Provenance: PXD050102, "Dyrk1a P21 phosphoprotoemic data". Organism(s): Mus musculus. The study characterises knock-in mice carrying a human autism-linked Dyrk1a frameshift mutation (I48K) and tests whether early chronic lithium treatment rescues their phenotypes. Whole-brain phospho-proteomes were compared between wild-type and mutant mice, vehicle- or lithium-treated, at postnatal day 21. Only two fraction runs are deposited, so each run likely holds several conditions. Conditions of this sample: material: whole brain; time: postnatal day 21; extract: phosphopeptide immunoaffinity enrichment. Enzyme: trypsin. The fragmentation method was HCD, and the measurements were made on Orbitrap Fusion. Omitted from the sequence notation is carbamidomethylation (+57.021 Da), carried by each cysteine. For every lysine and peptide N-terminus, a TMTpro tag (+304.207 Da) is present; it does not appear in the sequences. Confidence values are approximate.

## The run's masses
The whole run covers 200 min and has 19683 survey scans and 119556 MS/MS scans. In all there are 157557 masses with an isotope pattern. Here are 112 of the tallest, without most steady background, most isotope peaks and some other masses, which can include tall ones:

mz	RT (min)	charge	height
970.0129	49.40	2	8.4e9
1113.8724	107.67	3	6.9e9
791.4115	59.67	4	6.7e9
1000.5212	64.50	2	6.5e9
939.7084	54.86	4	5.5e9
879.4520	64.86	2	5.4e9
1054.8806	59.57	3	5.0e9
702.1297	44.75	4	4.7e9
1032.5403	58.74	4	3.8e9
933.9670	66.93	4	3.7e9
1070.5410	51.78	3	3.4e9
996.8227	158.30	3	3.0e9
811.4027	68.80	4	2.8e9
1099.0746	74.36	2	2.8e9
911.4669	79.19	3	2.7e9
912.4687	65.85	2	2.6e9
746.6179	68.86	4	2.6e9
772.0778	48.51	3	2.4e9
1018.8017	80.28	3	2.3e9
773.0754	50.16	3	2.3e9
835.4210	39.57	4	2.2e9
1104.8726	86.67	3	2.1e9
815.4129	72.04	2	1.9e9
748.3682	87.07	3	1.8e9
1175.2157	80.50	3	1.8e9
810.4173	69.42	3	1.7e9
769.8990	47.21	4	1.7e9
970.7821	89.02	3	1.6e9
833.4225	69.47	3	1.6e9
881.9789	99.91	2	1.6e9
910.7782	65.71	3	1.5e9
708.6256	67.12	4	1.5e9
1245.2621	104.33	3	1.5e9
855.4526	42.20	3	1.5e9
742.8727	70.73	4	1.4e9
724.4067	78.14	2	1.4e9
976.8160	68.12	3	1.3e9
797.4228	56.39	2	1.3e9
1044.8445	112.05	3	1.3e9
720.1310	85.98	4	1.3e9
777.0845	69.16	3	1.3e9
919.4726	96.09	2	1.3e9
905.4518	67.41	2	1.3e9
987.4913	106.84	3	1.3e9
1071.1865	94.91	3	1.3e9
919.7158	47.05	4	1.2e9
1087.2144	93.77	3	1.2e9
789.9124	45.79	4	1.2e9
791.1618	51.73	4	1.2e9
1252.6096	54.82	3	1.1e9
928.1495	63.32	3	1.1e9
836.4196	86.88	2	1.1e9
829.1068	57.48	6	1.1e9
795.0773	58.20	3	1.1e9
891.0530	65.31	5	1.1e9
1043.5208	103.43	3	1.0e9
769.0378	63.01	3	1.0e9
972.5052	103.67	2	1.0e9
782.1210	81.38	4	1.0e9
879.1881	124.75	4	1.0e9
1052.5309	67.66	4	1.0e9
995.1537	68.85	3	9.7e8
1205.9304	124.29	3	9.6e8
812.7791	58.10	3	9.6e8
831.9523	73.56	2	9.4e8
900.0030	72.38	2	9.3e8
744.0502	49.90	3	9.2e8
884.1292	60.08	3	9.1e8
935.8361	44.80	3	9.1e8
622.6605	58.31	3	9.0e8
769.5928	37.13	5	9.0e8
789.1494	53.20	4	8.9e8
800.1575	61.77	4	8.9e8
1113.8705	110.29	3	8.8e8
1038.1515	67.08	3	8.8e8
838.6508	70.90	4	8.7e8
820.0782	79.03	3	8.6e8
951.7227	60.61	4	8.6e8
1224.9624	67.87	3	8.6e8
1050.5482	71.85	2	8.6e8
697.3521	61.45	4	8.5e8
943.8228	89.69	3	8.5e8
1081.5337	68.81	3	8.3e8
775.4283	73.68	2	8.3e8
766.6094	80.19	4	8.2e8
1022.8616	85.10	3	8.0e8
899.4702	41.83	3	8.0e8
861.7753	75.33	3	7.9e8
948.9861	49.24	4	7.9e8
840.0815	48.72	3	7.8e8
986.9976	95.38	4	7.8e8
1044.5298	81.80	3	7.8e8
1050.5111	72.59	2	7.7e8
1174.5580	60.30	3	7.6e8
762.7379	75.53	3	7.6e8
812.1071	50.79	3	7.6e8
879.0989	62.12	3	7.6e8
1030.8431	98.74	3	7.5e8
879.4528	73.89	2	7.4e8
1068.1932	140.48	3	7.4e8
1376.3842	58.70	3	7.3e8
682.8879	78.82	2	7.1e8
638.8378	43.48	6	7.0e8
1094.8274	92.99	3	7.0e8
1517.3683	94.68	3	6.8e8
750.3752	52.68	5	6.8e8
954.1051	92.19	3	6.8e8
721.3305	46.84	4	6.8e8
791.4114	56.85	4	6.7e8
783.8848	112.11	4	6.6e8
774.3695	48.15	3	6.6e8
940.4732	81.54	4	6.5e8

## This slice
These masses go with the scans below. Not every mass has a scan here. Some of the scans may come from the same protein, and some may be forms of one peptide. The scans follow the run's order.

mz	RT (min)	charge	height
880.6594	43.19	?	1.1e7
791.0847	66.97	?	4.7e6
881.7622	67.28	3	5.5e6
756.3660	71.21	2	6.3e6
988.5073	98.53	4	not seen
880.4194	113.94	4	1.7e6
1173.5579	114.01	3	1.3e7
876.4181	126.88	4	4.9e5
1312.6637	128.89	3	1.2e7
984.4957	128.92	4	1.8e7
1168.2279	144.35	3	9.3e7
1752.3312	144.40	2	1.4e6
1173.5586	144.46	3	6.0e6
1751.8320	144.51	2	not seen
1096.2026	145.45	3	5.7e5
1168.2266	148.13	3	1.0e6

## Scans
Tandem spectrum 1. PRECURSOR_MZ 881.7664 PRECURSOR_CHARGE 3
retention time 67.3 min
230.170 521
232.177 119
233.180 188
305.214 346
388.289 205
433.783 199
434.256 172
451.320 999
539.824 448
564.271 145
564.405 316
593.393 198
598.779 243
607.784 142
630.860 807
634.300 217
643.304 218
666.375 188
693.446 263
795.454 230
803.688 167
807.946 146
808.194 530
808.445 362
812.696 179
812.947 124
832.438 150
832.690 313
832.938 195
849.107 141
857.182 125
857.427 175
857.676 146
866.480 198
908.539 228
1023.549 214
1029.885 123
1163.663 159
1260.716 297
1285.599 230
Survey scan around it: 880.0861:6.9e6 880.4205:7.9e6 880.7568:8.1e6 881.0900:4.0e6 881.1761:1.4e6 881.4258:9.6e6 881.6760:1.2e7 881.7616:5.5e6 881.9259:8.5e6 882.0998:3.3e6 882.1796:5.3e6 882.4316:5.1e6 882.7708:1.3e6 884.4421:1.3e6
Hits: {"ISEDS[Phospho]N[Deamidated]HGSAPPSLASDAAK": "80%"}
Protein: 1-phosphatidylinositol 4,5-bisphosphate phosphodiesterase beta-1 (Plcb1, Q9Z1B3), if the peptide is right
Ions assigned: [(305.21, "tag ion"), (451.32, "y1"), (564.27, "b8-H3PO4²⁺"), (593.39, "y3"), (607.78, "b9-H3PO4²⁺"), (630.86, "y10²⁺"), (643.30, "b10-H3PO4²⁺"), (666.38, "y11²⁺"), (795.45, "y5"), (849.11, "p-H3PO4³⁺"), (866.48, "y6"), (1163.66, "y9"), (1260.72, "y10"), (1285.60, "b10-H3PO4")]

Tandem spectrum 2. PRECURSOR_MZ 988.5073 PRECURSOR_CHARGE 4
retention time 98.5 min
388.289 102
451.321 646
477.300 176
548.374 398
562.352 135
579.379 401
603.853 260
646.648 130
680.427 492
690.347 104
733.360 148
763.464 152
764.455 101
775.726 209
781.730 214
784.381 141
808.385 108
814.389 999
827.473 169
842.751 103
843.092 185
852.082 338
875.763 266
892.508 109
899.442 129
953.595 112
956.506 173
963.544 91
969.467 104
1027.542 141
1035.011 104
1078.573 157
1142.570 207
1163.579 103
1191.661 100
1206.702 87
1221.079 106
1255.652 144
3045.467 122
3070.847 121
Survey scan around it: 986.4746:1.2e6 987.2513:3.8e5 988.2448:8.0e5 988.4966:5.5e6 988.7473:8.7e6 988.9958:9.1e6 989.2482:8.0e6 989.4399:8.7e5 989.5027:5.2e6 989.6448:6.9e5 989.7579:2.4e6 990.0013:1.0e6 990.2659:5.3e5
Hits: {"KSEPSS[Phospho]PDHGSSAIEQDLAALDAEM[Oxidation]TQK": "70%", "KSEPS[Phospho]SPDHGSSAIEQDLAALDAEM[Oxidation]TQK": "15%"}
Same sequence; the site is what is uncertain.
Protein: 1-phosphatidylinositol 4,5-bisphosphate phosphodiesterase beta-1 (Plcb1, Q9Z1B3)
Ions assigned under the best match: [(451.32, "y1"), (477.30, "b3²⁺"), (562.35, "y2-NH3"), (579.38, "y2"), (603.85, "b6-H3PO4²⁺"), (680.43, "y3"), (690.35, "b14³⁺"), (733.36, "b15³⁺"), (763.46, "y4-CH4SO"), (814.39, "b17³⁺"), (852.08, "b18³⁺"), (875.76, "b19³⁺"), (892.51, "y5-CH4SO"), (899.44, "b11²⁺"), (953.60, "b3"), (956.51, "y5"), (963.54, "y6-CH4SO"), (969.47, "b13-H2O²⁺"), (1027.54, "y6"), (1035.01, "b14²⁺"), (1078.57, "y7-CH4SO"), (1142.57, "y7"), (1191.66, "y8-CH4SO"), (1206.70, "b6-H3PO4"), (1221.08, "b17²⁺"), (1255.65, "y8")]

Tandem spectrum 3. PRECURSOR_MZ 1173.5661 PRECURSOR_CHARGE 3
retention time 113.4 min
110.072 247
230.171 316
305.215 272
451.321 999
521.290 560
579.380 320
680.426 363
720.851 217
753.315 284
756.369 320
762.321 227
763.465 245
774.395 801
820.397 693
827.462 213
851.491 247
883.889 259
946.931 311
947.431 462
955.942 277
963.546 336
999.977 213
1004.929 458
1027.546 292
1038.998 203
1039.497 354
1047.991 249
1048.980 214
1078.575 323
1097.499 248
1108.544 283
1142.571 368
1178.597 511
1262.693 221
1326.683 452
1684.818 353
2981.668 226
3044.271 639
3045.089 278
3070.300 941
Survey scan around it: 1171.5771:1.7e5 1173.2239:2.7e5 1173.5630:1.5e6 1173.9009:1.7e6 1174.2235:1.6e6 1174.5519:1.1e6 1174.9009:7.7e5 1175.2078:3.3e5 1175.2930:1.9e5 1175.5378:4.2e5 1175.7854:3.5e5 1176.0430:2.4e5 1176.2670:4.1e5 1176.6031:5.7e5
Hits: {"SEPSS[Phospho]PDHGSSAIEQDLAALDAEM[Oxidation]TQK": "70%", "SEPS[Phospho]SPDHGSSAIEQDLAALDAEM[Oxidation]TQK": "20%"}
Same sequence; the site is what is uncertain.
Protein: 1-phosphatidylinositol 4,5-bisphosphate phosphodiesterase beta-1 (Plcb1, Q9Z1B3)
Ions assigned under the best match: [(110.07, "imm. H"), (305.22, "tag ion"), (451.32, "y1"), (521.29, "b2"), (579.38, "y2"), (680.43, "y3"), (753.32, "b12-H2O²⁺"), (762.32, "b12²⁺"), (763.47, "y4-CH4SO"), (774.40, "b5-H3PO4"), (827.46, "y4"), (955.94, "b16-H3PO4²⁺"), (963.55, "y6-CH4SO"), (1004.93, "b16²⁺"), (1027.55, "y6"), (1047.99, "b18-H3PO4²⁺"), (1078.58, "y7-CH4SO"), (1142.57, "y7"), (1262.69, "y9-CH4SO"), (1326.68, "y9")]

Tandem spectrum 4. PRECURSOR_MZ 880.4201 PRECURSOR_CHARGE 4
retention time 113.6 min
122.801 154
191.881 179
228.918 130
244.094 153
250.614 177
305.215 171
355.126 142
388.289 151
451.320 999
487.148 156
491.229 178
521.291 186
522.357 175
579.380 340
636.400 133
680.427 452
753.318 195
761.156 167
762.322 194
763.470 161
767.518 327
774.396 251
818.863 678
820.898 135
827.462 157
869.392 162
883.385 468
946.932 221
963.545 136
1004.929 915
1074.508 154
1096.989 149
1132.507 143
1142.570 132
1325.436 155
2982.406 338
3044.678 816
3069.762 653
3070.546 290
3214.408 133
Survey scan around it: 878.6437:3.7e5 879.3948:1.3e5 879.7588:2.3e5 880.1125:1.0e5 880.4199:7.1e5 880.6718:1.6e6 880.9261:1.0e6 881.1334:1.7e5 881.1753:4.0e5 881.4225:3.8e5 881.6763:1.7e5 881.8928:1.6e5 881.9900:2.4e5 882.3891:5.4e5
Hits: {"SEPSS[Phospho]PDHGSSAIEQDLAALDAEM[Oxidation]TQK": "65%", "SEPS[Phospho]SPDHGSSAIEQDLAALDAEM[Oxidation]TQK": "30%"}
Same sequence; the site is what is uncertain.
Protein: 1-phosphatidylinositol 4,5-bisphosphate phosphodiesterase beta-1 (Plcb1, Q9Z1B3)
Ions assigned under the best match: [(244.09, "internal-QD"), (305.22, "tag ion"), (451.32, "y1"), (521.29, "b2"), (579.38, "y2"), (680.43, "y3"), (753.32, "b12-H2O²⁺"), (762.32, "b12²⁺"), (763.47, "y4-CH4SO"), (774.40, "b5-H3PO4"), (818.86, "b13²⁺"), (827.46, "y4"), (883.39, "b14²⁺"), (963.55, "y6-CH4SO"), (1004.93, "b16²⁺"), (1096.99, "b18²⁺"), (1132.51, "b19²⁺"), (1142.57, "y7")]

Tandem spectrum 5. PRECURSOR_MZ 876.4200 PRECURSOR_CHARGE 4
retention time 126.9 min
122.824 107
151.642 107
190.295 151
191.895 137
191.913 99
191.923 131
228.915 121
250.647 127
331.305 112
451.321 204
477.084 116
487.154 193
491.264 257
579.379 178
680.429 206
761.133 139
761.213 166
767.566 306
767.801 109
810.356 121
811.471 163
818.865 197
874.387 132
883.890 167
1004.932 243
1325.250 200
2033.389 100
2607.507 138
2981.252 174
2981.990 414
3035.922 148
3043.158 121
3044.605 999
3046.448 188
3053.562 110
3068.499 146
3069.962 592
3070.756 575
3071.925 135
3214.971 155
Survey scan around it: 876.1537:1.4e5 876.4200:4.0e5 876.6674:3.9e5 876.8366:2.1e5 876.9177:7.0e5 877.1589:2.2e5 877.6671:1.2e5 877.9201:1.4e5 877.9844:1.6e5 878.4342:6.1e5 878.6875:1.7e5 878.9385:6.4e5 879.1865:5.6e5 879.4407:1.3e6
Hits: {"SEPSS[Phospho]PDHGSSAIEQDLAALDAEMTQK": "40%", "SEPS[Phospho]SPDHGSSAIEQDLAALDAEMTQK": "10%"}
Same sequence; the site is what is uncertain.
Protein: 1-phosphatidylinositol 4,5-bisphosphate phosphodiesterase beta-1 (Plcb1, Q9Z1B3), if the peptide is right
Ions assigned under the best match: [(451.32, "y1"), (579.38, "y2"), (680.43, "y3"), (811.47, "y4"), (818.87, "b13²⁺"), (874.39, "b14-H2O²⁺"), (1004.93, "b16²⁺")]

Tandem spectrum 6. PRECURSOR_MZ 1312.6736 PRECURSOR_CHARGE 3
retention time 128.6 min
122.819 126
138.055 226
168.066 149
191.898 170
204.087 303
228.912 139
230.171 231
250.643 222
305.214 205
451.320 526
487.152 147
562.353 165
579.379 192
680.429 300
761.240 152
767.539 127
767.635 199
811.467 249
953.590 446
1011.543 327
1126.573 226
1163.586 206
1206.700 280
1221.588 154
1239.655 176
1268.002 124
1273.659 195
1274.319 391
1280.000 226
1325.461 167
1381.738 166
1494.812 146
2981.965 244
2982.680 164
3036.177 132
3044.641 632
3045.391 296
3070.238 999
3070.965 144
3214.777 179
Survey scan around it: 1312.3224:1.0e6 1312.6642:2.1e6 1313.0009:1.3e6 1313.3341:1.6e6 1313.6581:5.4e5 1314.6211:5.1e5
Hits: {"KSEPSS[Phospho]PDHGSSAIEQDLAALDAEMTQK with an M+1 precursor": "60%", "KSEPS[Phospho]SPDHGSSAIEQDLAALDAEMTQK with an M+1 precursor": "15%", "KSEPSSPDHGSS[Phospho]AIEQDLAALDAEMTQK with an M+1 precursor": "5%", "KSEPSSPDHGS[Phospho]SAIEQDLAALDAEMTQK with an M+1 precursor": "5%"}
Same sequence; the site is what is uncertain.
Protein: 1-phosphatidylinositol 4,5-bisphosphate phosphodiesterase beta-1 (Plcb1, Q9Z1B3)
Ions assigned under the best match: [(305.21, "tag ion"), (451.32, "y1"), (562.35, "y2-NH3"), (579.38, "y2"), (680.43, "y3"), (811.47, "y4"), (953.59, "b3"), (1011.54, "y6"), (1126.57, "y7"), (1206.70, "b6-H3PO4"), (1239.66, "y8"), (1381.74, "y10"), (1494.81, "y11")]

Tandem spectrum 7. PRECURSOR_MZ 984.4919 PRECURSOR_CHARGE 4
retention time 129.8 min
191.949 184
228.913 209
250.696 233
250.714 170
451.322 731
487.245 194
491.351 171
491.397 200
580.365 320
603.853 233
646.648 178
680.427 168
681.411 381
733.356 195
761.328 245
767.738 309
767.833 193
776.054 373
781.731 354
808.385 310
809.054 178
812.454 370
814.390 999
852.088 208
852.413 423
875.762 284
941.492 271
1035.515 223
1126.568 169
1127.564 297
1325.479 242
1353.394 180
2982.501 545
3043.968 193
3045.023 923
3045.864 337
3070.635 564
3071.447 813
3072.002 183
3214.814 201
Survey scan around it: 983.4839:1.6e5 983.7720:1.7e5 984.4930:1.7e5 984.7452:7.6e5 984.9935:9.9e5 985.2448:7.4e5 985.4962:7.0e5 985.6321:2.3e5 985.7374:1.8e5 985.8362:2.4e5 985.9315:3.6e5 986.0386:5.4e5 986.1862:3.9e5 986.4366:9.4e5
Hits: {"KSEPSS[Phospho]PDHGSSAIEQDLAALDAEMTQK": "60%", "KSEPS[Phospho]SPDHGSSAIEQDLAALDAEMTQK": "15%", "KS[Phospho]EPSSPDHGSSAIEQDLAALDAEMTQK": "15%"}
Same sequence; the site is what is uncertain.
Protein: 1-phosphatidylinositol 4,5-bisphosphate phosphodiesterase beta-1 (Plcb1, Q9Z1B3)
Ions assigned under the best match: [(451.32, "y1"), (603.85, "b6-H3PO4²⁺"), (680.43, "y3"), (733.36, "b15³⁺"), (776.05, "b16³⁺"), (814.39, "b17³⁺"), (852.09, "b18³⁺"), (875.76, "b19³⁺"), (1126.57, "y7")]

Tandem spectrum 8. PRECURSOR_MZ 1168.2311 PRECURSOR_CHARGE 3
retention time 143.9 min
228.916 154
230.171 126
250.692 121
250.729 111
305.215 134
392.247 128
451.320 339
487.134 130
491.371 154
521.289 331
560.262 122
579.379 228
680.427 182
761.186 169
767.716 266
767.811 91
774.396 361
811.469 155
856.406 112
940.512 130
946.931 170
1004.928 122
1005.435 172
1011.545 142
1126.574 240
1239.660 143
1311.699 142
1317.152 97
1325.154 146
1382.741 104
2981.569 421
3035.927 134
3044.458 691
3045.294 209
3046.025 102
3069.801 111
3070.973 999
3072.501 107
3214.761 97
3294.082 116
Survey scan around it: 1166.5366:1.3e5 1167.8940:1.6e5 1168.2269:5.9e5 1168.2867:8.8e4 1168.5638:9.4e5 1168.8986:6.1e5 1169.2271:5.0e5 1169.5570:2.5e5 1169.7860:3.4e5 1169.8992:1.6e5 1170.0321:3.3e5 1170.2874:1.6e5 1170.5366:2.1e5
Hits: {"SEPSS[Phospho]PDHGSSAIEQDLAALDAEMTQK": "65%", "SEPS[Phospho]SPDHGSSAIEQDLAALDAEMTQK": "20%"}
Same sequence; the site is what is uncertain.
Protein: 1-phosphatidylinositol 4,5-bisphosphate phosphodiesterase beta-1 (Plcb1, Q9Z1B3)
Ions assigned under the best match: [(305.22, "tag ion"), (392.25, "b1"), (451.32, "y1"), (521.29, "b2"), (579.38, "y2"), (680.43, "y3"), (774.40, "b5-H3PO4"), (811.47, "y4"), (940.51, "y5"), (1004.93, "b16²⁺"), (1005.44, "b16²⁺ isotope"), (1011.55, "y6"), (1126.57, "y7"), (1239.66, "y8")]

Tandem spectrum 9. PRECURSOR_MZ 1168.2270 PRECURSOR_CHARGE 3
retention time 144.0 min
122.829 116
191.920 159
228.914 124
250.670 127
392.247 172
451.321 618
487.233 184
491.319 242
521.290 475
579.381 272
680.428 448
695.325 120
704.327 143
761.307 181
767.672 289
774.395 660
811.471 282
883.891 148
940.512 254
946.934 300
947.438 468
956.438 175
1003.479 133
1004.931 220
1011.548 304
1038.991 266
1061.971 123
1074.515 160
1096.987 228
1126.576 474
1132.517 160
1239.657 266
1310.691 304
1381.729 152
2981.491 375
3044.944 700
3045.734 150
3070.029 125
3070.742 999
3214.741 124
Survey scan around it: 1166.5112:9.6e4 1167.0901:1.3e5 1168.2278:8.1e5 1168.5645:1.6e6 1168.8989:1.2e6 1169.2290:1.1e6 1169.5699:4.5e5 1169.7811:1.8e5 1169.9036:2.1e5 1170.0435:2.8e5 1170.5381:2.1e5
Hits: {"SEPSS[Phospho]PDHGSSAIEQDLAALDAEMTQK": "75%", "SEPS[Phospho]SPDHGSSAIEQDLAALDAEMTQK": "20%"}
Same sequence; the site is what is uncertain.
Protein: 1-phosphatidylinositol 4,5-bisphosphate phosphodiesterase beta-1 (Plcb1, Q9Z1B3)
Ions assigned under the best match: [(392.25, "b1"), (451.32, "y1"), (521.29, "b2"), (579.38, "y2"), (680.43, "y3"), (774.40, "b5-H3PO4"), (811.47, "y4"), (940.51, "y5"), (1004.93, "b16²⁺"), (1011.55, "y6"), (1096.99, "b18²⁺"), (1126.58, "y7"), (1132.52, "b19²⁺"), (1239.66, "y8"), (1310.69, "y9"), (1381.73, "y10")]

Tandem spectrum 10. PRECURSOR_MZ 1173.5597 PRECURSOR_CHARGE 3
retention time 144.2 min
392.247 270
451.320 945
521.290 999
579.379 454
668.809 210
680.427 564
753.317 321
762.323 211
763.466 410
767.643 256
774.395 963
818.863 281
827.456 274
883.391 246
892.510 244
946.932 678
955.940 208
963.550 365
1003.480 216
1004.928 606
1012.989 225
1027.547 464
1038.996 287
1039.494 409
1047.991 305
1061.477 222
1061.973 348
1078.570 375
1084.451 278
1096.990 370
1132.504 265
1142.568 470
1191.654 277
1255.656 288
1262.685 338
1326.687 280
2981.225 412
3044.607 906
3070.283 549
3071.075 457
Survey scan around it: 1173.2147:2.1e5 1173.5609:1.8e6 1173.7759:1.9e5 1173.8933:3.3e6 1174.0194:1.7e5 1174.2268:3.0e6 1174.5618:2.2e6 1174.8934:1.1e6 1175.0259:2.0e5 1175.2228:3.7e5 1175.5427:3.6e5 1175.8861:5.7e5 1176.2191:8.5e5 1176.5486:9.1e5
Hits: {"SEPSS[Phospho]PDHGSSAIEQDLAALDAEM[Oxidation]TQK": "75%", "SEPS[Phospho]SPDHGSSAIEQDLAALDAEM[Oxidation]TQK": "20%"}
Same sequence; the site is what is uncertain.
Protein: 1-phosphatidylinositol 4,5-bisphosphate phosphodiesterase beta-1 (Plcb1, Q9Z1B3)
Ions assigned under the best match: [(392.25, "b1"), (451.32, "y1"), (521.29, "b2"), (579.38, "y2"), (680.43, "y3"), (753.32, "b12-H2O²⁺"), (762.32, "b12²⁺"), (763.47, "y4-CH4SO"), (774.40, "b5-H3PO4"), (818.86, "b13²⁺"), (827.46, "y4"), (883.39, "b14²⁺"), (892.51, "y5-CH4SO"), (955.94, "b16-H3PO4²⁺"), (963.55, "y6-CH4SO"), (1004.93, "b16²⁺"), (1027.55, "y6"), (1047.99, "b18-H3PO4²⁺"), (1061.48, "b17²⁺"), (1061.97, "b17²⁺ isotope"), (1078.57, "y7-CH4SO"), (1084.45, "b7"), (1096.99, "b18²⁺"), (1132.50, "b19²⁺"), (1142.57, "y7"), (1191.65, "y8-CH4SO"), (1255.66, "y8"), (1262.69, "y9-CH4SO"), (1326.69, "y9")]

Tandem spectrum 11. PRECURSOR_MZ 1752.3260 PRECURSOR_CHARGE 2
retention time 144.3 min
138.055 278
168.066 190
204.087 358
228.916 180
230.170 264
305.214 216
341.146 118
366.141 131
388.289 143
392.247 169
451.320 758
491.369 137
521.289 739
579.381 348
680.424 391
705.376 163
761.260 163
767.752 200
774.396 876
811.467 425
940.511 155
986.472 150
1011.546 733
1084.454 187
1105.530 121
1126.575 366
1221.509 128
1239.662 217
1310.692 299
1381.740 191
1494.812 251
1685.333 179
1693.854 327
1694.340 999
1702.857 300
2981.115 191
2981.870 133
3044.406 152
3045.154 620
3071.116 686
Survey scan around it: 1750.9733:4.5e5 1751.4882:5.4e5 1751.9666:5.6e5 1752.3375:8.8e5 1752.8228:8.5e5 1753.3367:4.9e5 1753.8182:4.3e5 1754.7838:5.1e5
Hits: {"SEPSS[Phospho]PDHGSSAIEQDLAALDAEMTQK with an M+1 precursor": "85%", "SEPSS[Phospho]PDHGSSAIEQ[Deamidated]DLAALDAEMTQK": "10%"}
The 1 Da shift has two readings: isotope or deamidation.
Protein: 1-phosphatidylinositol 4,5-bisphosphate phosphodiesterase beta-1 (Plcb1, Q9Z1B3)
Ions assigned under the best match: [(305.21, "tag ion"), (392.25, "b1"), (451.32, "y1"), (521.29, "b2"), (579.38, "y2"), (680.42, "y3"), (705.38, "b4"), (774.40, "b5-H3PO4"), (811.47, "y4"), (940.51, "y5"), (986.47, "b7-H3PO4"), (1011.55, "y6"), (1084.45, "b7"), (1126.58, "y7"), (1221.51, "b8"), (1239.66, "y8"), (1310.69, "y9"), (1381.74, "y10"), (1494.81, "y11"), (1702.86, "p-H3PO4²⁺")]

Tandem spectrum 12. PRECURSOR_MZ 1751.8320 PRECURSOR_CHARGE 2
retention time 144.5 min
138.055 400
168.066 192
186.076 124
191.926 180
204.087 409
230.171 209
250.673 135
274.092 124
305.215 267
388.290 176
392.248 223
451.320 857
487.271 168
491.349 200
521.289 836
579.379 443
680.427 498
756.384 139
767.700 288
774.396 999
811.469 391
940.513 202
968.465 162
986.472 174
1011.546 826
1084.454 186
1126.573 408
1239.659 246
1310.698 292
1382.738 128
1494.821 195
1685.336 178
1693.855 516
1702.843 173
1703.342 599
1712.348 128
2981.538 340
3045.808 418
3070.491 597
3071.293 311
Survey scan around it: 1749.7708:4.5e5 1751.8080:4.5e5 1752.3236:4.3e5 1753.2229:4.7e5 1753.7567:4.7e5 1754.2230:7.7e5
Hits: {"SEPSS[Phospho]PDHGSSAIEQDLAALDAEMTQK": "80%", "SEPS[Phospho]SPDHGSSAIEQDLAALDAEMTQK": "20%"}
Same sequence; the site is what is uncertain.
Protein: 1-phosphatidylinositol 4,5-bisphosphate phosphodiesterase beta-1 (Plcb1, Q9Z1B3)
Ions assigned under the best match: [(305.22, "tag ion"), (392.25, "b1"), (451.32, "y1"), (521.29, "b2"), (579.38, "y2"), (680.43, "y3"), (774.40, "b5-H3PO4"), (811.47, "y4"), (940.51, "y5"), (986.47, "b7-H3PO4"), (1011.55, "y6"), (1084.45, "b7"), (1126.57, "y7"), (1239.66, "y8"), (1310.70, "y9"), (1494.82, "y11"), (1702.84, "p-H3PO4²⁺"), (1703.34, "p-H3PO4²⁺ isotope")]

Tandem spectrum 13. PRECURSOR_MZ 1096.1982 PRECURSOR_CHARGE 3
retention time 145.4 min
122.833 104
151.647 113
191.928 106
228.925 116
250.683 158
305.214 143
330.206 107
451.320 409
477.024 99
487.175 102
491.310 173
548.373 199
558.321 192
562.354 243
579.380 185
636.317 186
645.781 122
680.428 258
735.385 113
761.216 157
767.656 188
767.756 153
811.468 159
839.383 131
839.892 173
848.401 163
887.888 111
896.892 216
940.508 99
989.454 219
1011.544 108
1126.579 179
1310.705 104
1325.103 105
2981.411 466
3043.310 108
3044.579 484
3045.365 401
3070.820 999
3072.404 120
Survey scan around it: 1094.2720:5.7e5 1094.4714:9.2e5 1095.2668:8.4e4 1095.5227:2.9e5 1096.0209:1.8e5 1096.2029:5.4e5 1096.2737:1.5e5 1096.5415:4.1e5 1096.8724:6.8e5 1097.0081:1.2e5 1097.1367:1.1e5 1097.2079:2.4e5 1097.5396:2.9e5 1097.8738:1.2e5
Hits: {"PSS[Phospho]PDHGSSAIEQDLAALDAEMTQK": "60%", "PS[Phospho]SPDHGSSAIEQDLAALDAEMTQK": "10%", "PSSPDHGSS[Phospho]AIEQDLAALDAEMTQK": "10%", "PSSPDHGS[Phospho]SAIEQDLAALDAEMTQK": "10%"}
Same sequence; the site is what is uncertain.
Protein: 1-phosphatidylinositol 4,5-bisphosphate phosphodiesterase beta-1 (Plcb1, Q9Z1B3)
Ions assigned under the best match: [(305.21, "tag ion"), (451.32, "y1"), (558.32, "b3-H3PO4"), (562.35, "y2-NH3"), (579.38, "y2"), (680.43, "y3"), (811.47, "y4"), (839.38, "b13²⁺"), (839.89, "b13²⁺ isotope"), (887.89, "b14-H2O²⁺"), (896.89, "b14²⁺"), (940.51, "y5"), (1011.54, "y6"), (1126.58, "y7"), (1310.71, "y9")]

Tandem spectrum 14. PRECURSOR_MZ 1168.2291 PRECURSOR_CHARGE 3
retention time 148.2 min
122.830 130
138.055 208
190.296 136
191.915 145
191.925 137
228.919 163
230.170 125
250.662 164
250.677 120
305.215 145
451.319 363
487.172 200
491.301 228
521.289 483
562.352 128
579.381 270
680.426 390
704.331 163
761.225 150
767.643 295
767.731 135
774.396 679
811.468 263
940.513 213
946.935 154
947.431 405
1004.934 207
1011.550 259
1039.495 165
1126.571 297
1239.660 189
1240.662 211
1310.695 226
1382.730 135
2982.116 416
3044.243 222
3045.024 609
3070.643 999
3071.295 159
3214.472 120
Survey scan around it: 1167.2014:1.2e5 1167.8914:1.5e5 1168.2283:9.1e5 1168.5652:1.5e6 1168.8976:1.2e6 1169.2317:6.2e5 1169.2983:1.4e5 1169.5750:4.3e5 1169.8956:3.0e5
Hits: {"SEPSS[Phospho]PDHGSSAIEQDLAALDAEMTQK": "75%", "SEPS[Phospho]SPDHGSSAIEQDLAALDAEMTQK": "20%"}
Same sequence; the site is what is uncertain.
Protein: 1-phosphatidylinositol 4,5-bisphosphate phosphodiesterase beta-1 (Plcb1, Q9Z1B3)
Ions assigned under the best match: [(305.22, "tag ion"), (451.32, "y1"), (521.29, "b2"), (562.35, "y2-NH3"), (579.38, "y2"), (680.43, "y3"), (774.40, "b5-H3PO4"), (811.47, "y4"), (940.51, "y5"), (1004.93, "b16²⁺"), (1011.55, "y6"), (1126.57, "y7"), (1239.66, "y8"), (1240.66, "y8 isotope"), (1310.70, "y9")]

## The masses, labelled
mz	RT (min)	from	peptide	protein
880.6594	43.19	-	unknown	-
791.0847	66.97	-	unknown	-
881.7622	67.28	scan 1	ISEDS[Phospho]N[Deamidated]HGSAPPSLASDAAK (uncertain)	Plcb1, if the peptide is right
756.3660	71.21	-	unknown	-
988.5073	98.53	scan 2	KSEPSS[Phospho]PDHGSSAIEQDLAALDAEM[Oxidation]TQK (site uncertain)	Plcb1
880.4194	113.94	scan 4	SEPSS[Phospho]PDHGSSAIEQDLAALDAEM[Oxidation]TQK (site uncertain)	Plcb1
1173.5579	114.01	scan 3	SEPSS[Phospho]PDHGSSAIEQDLAALDAEM[Oxidation]TQK (site uncertain)	Plcb1
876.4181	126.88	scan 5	SEPSS[Phospho]PDHGSSAIEQDLAALDAEMTQK (only a guess)	Plcb1, if the peptide is right
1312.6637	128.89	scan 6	KSEPSS[Phospho]PDHGSSAIEQDLAALDAEMTQK with an M+1 precursor (site uncertain)	Plcb1
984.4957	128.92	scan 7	KSEPSS[Phospho]PDHGSSAIEQDLAALDAEMTQK (site uncertain)	Plcb1
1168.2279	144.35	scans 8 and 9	SEPSS[Phospho]PDHGSSAIEQDLAALDAEMTQK (site uncertain)	Plcb1
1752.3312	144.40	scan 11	SEPSS[Phospho]PDHGSSAIEQDLAALDAEMTQK with an M+1 precursor	Plcb1
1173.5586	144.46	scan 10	SEPSS[Phospho]PDHGSSAIEQDLAALDAEM[Oxidation]TQK (site uncertain)	Plcb1
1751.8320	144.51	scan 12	SEPSS[Phospho]PDHGSSAIEQDLAALDAEMTQK (site uncertain)	Plcb1
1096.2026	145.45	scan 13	PSS[Phospho]PDHGSSAIEQDLAALDAEMTQK (site uncertain)	Plcb1
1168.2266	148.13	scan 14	SEPSS[Phospho]PDHGSSAIEQDLAALDAEMTQK (site uncertain)	Plcb1

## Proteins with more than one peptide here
- Scans 2, 3, 4, 6, 7, 8, 9, 10, 11, 12, 13 and 14: 3 peptides of 1-phosphatidylinositol 4,5-bisphosphate phosphodiesterase beta-1 (Plcb1, Q9Z1B3). These scans cover residues 977-1004 of its 1216 residues. Scans 1 and 5 may belong here too.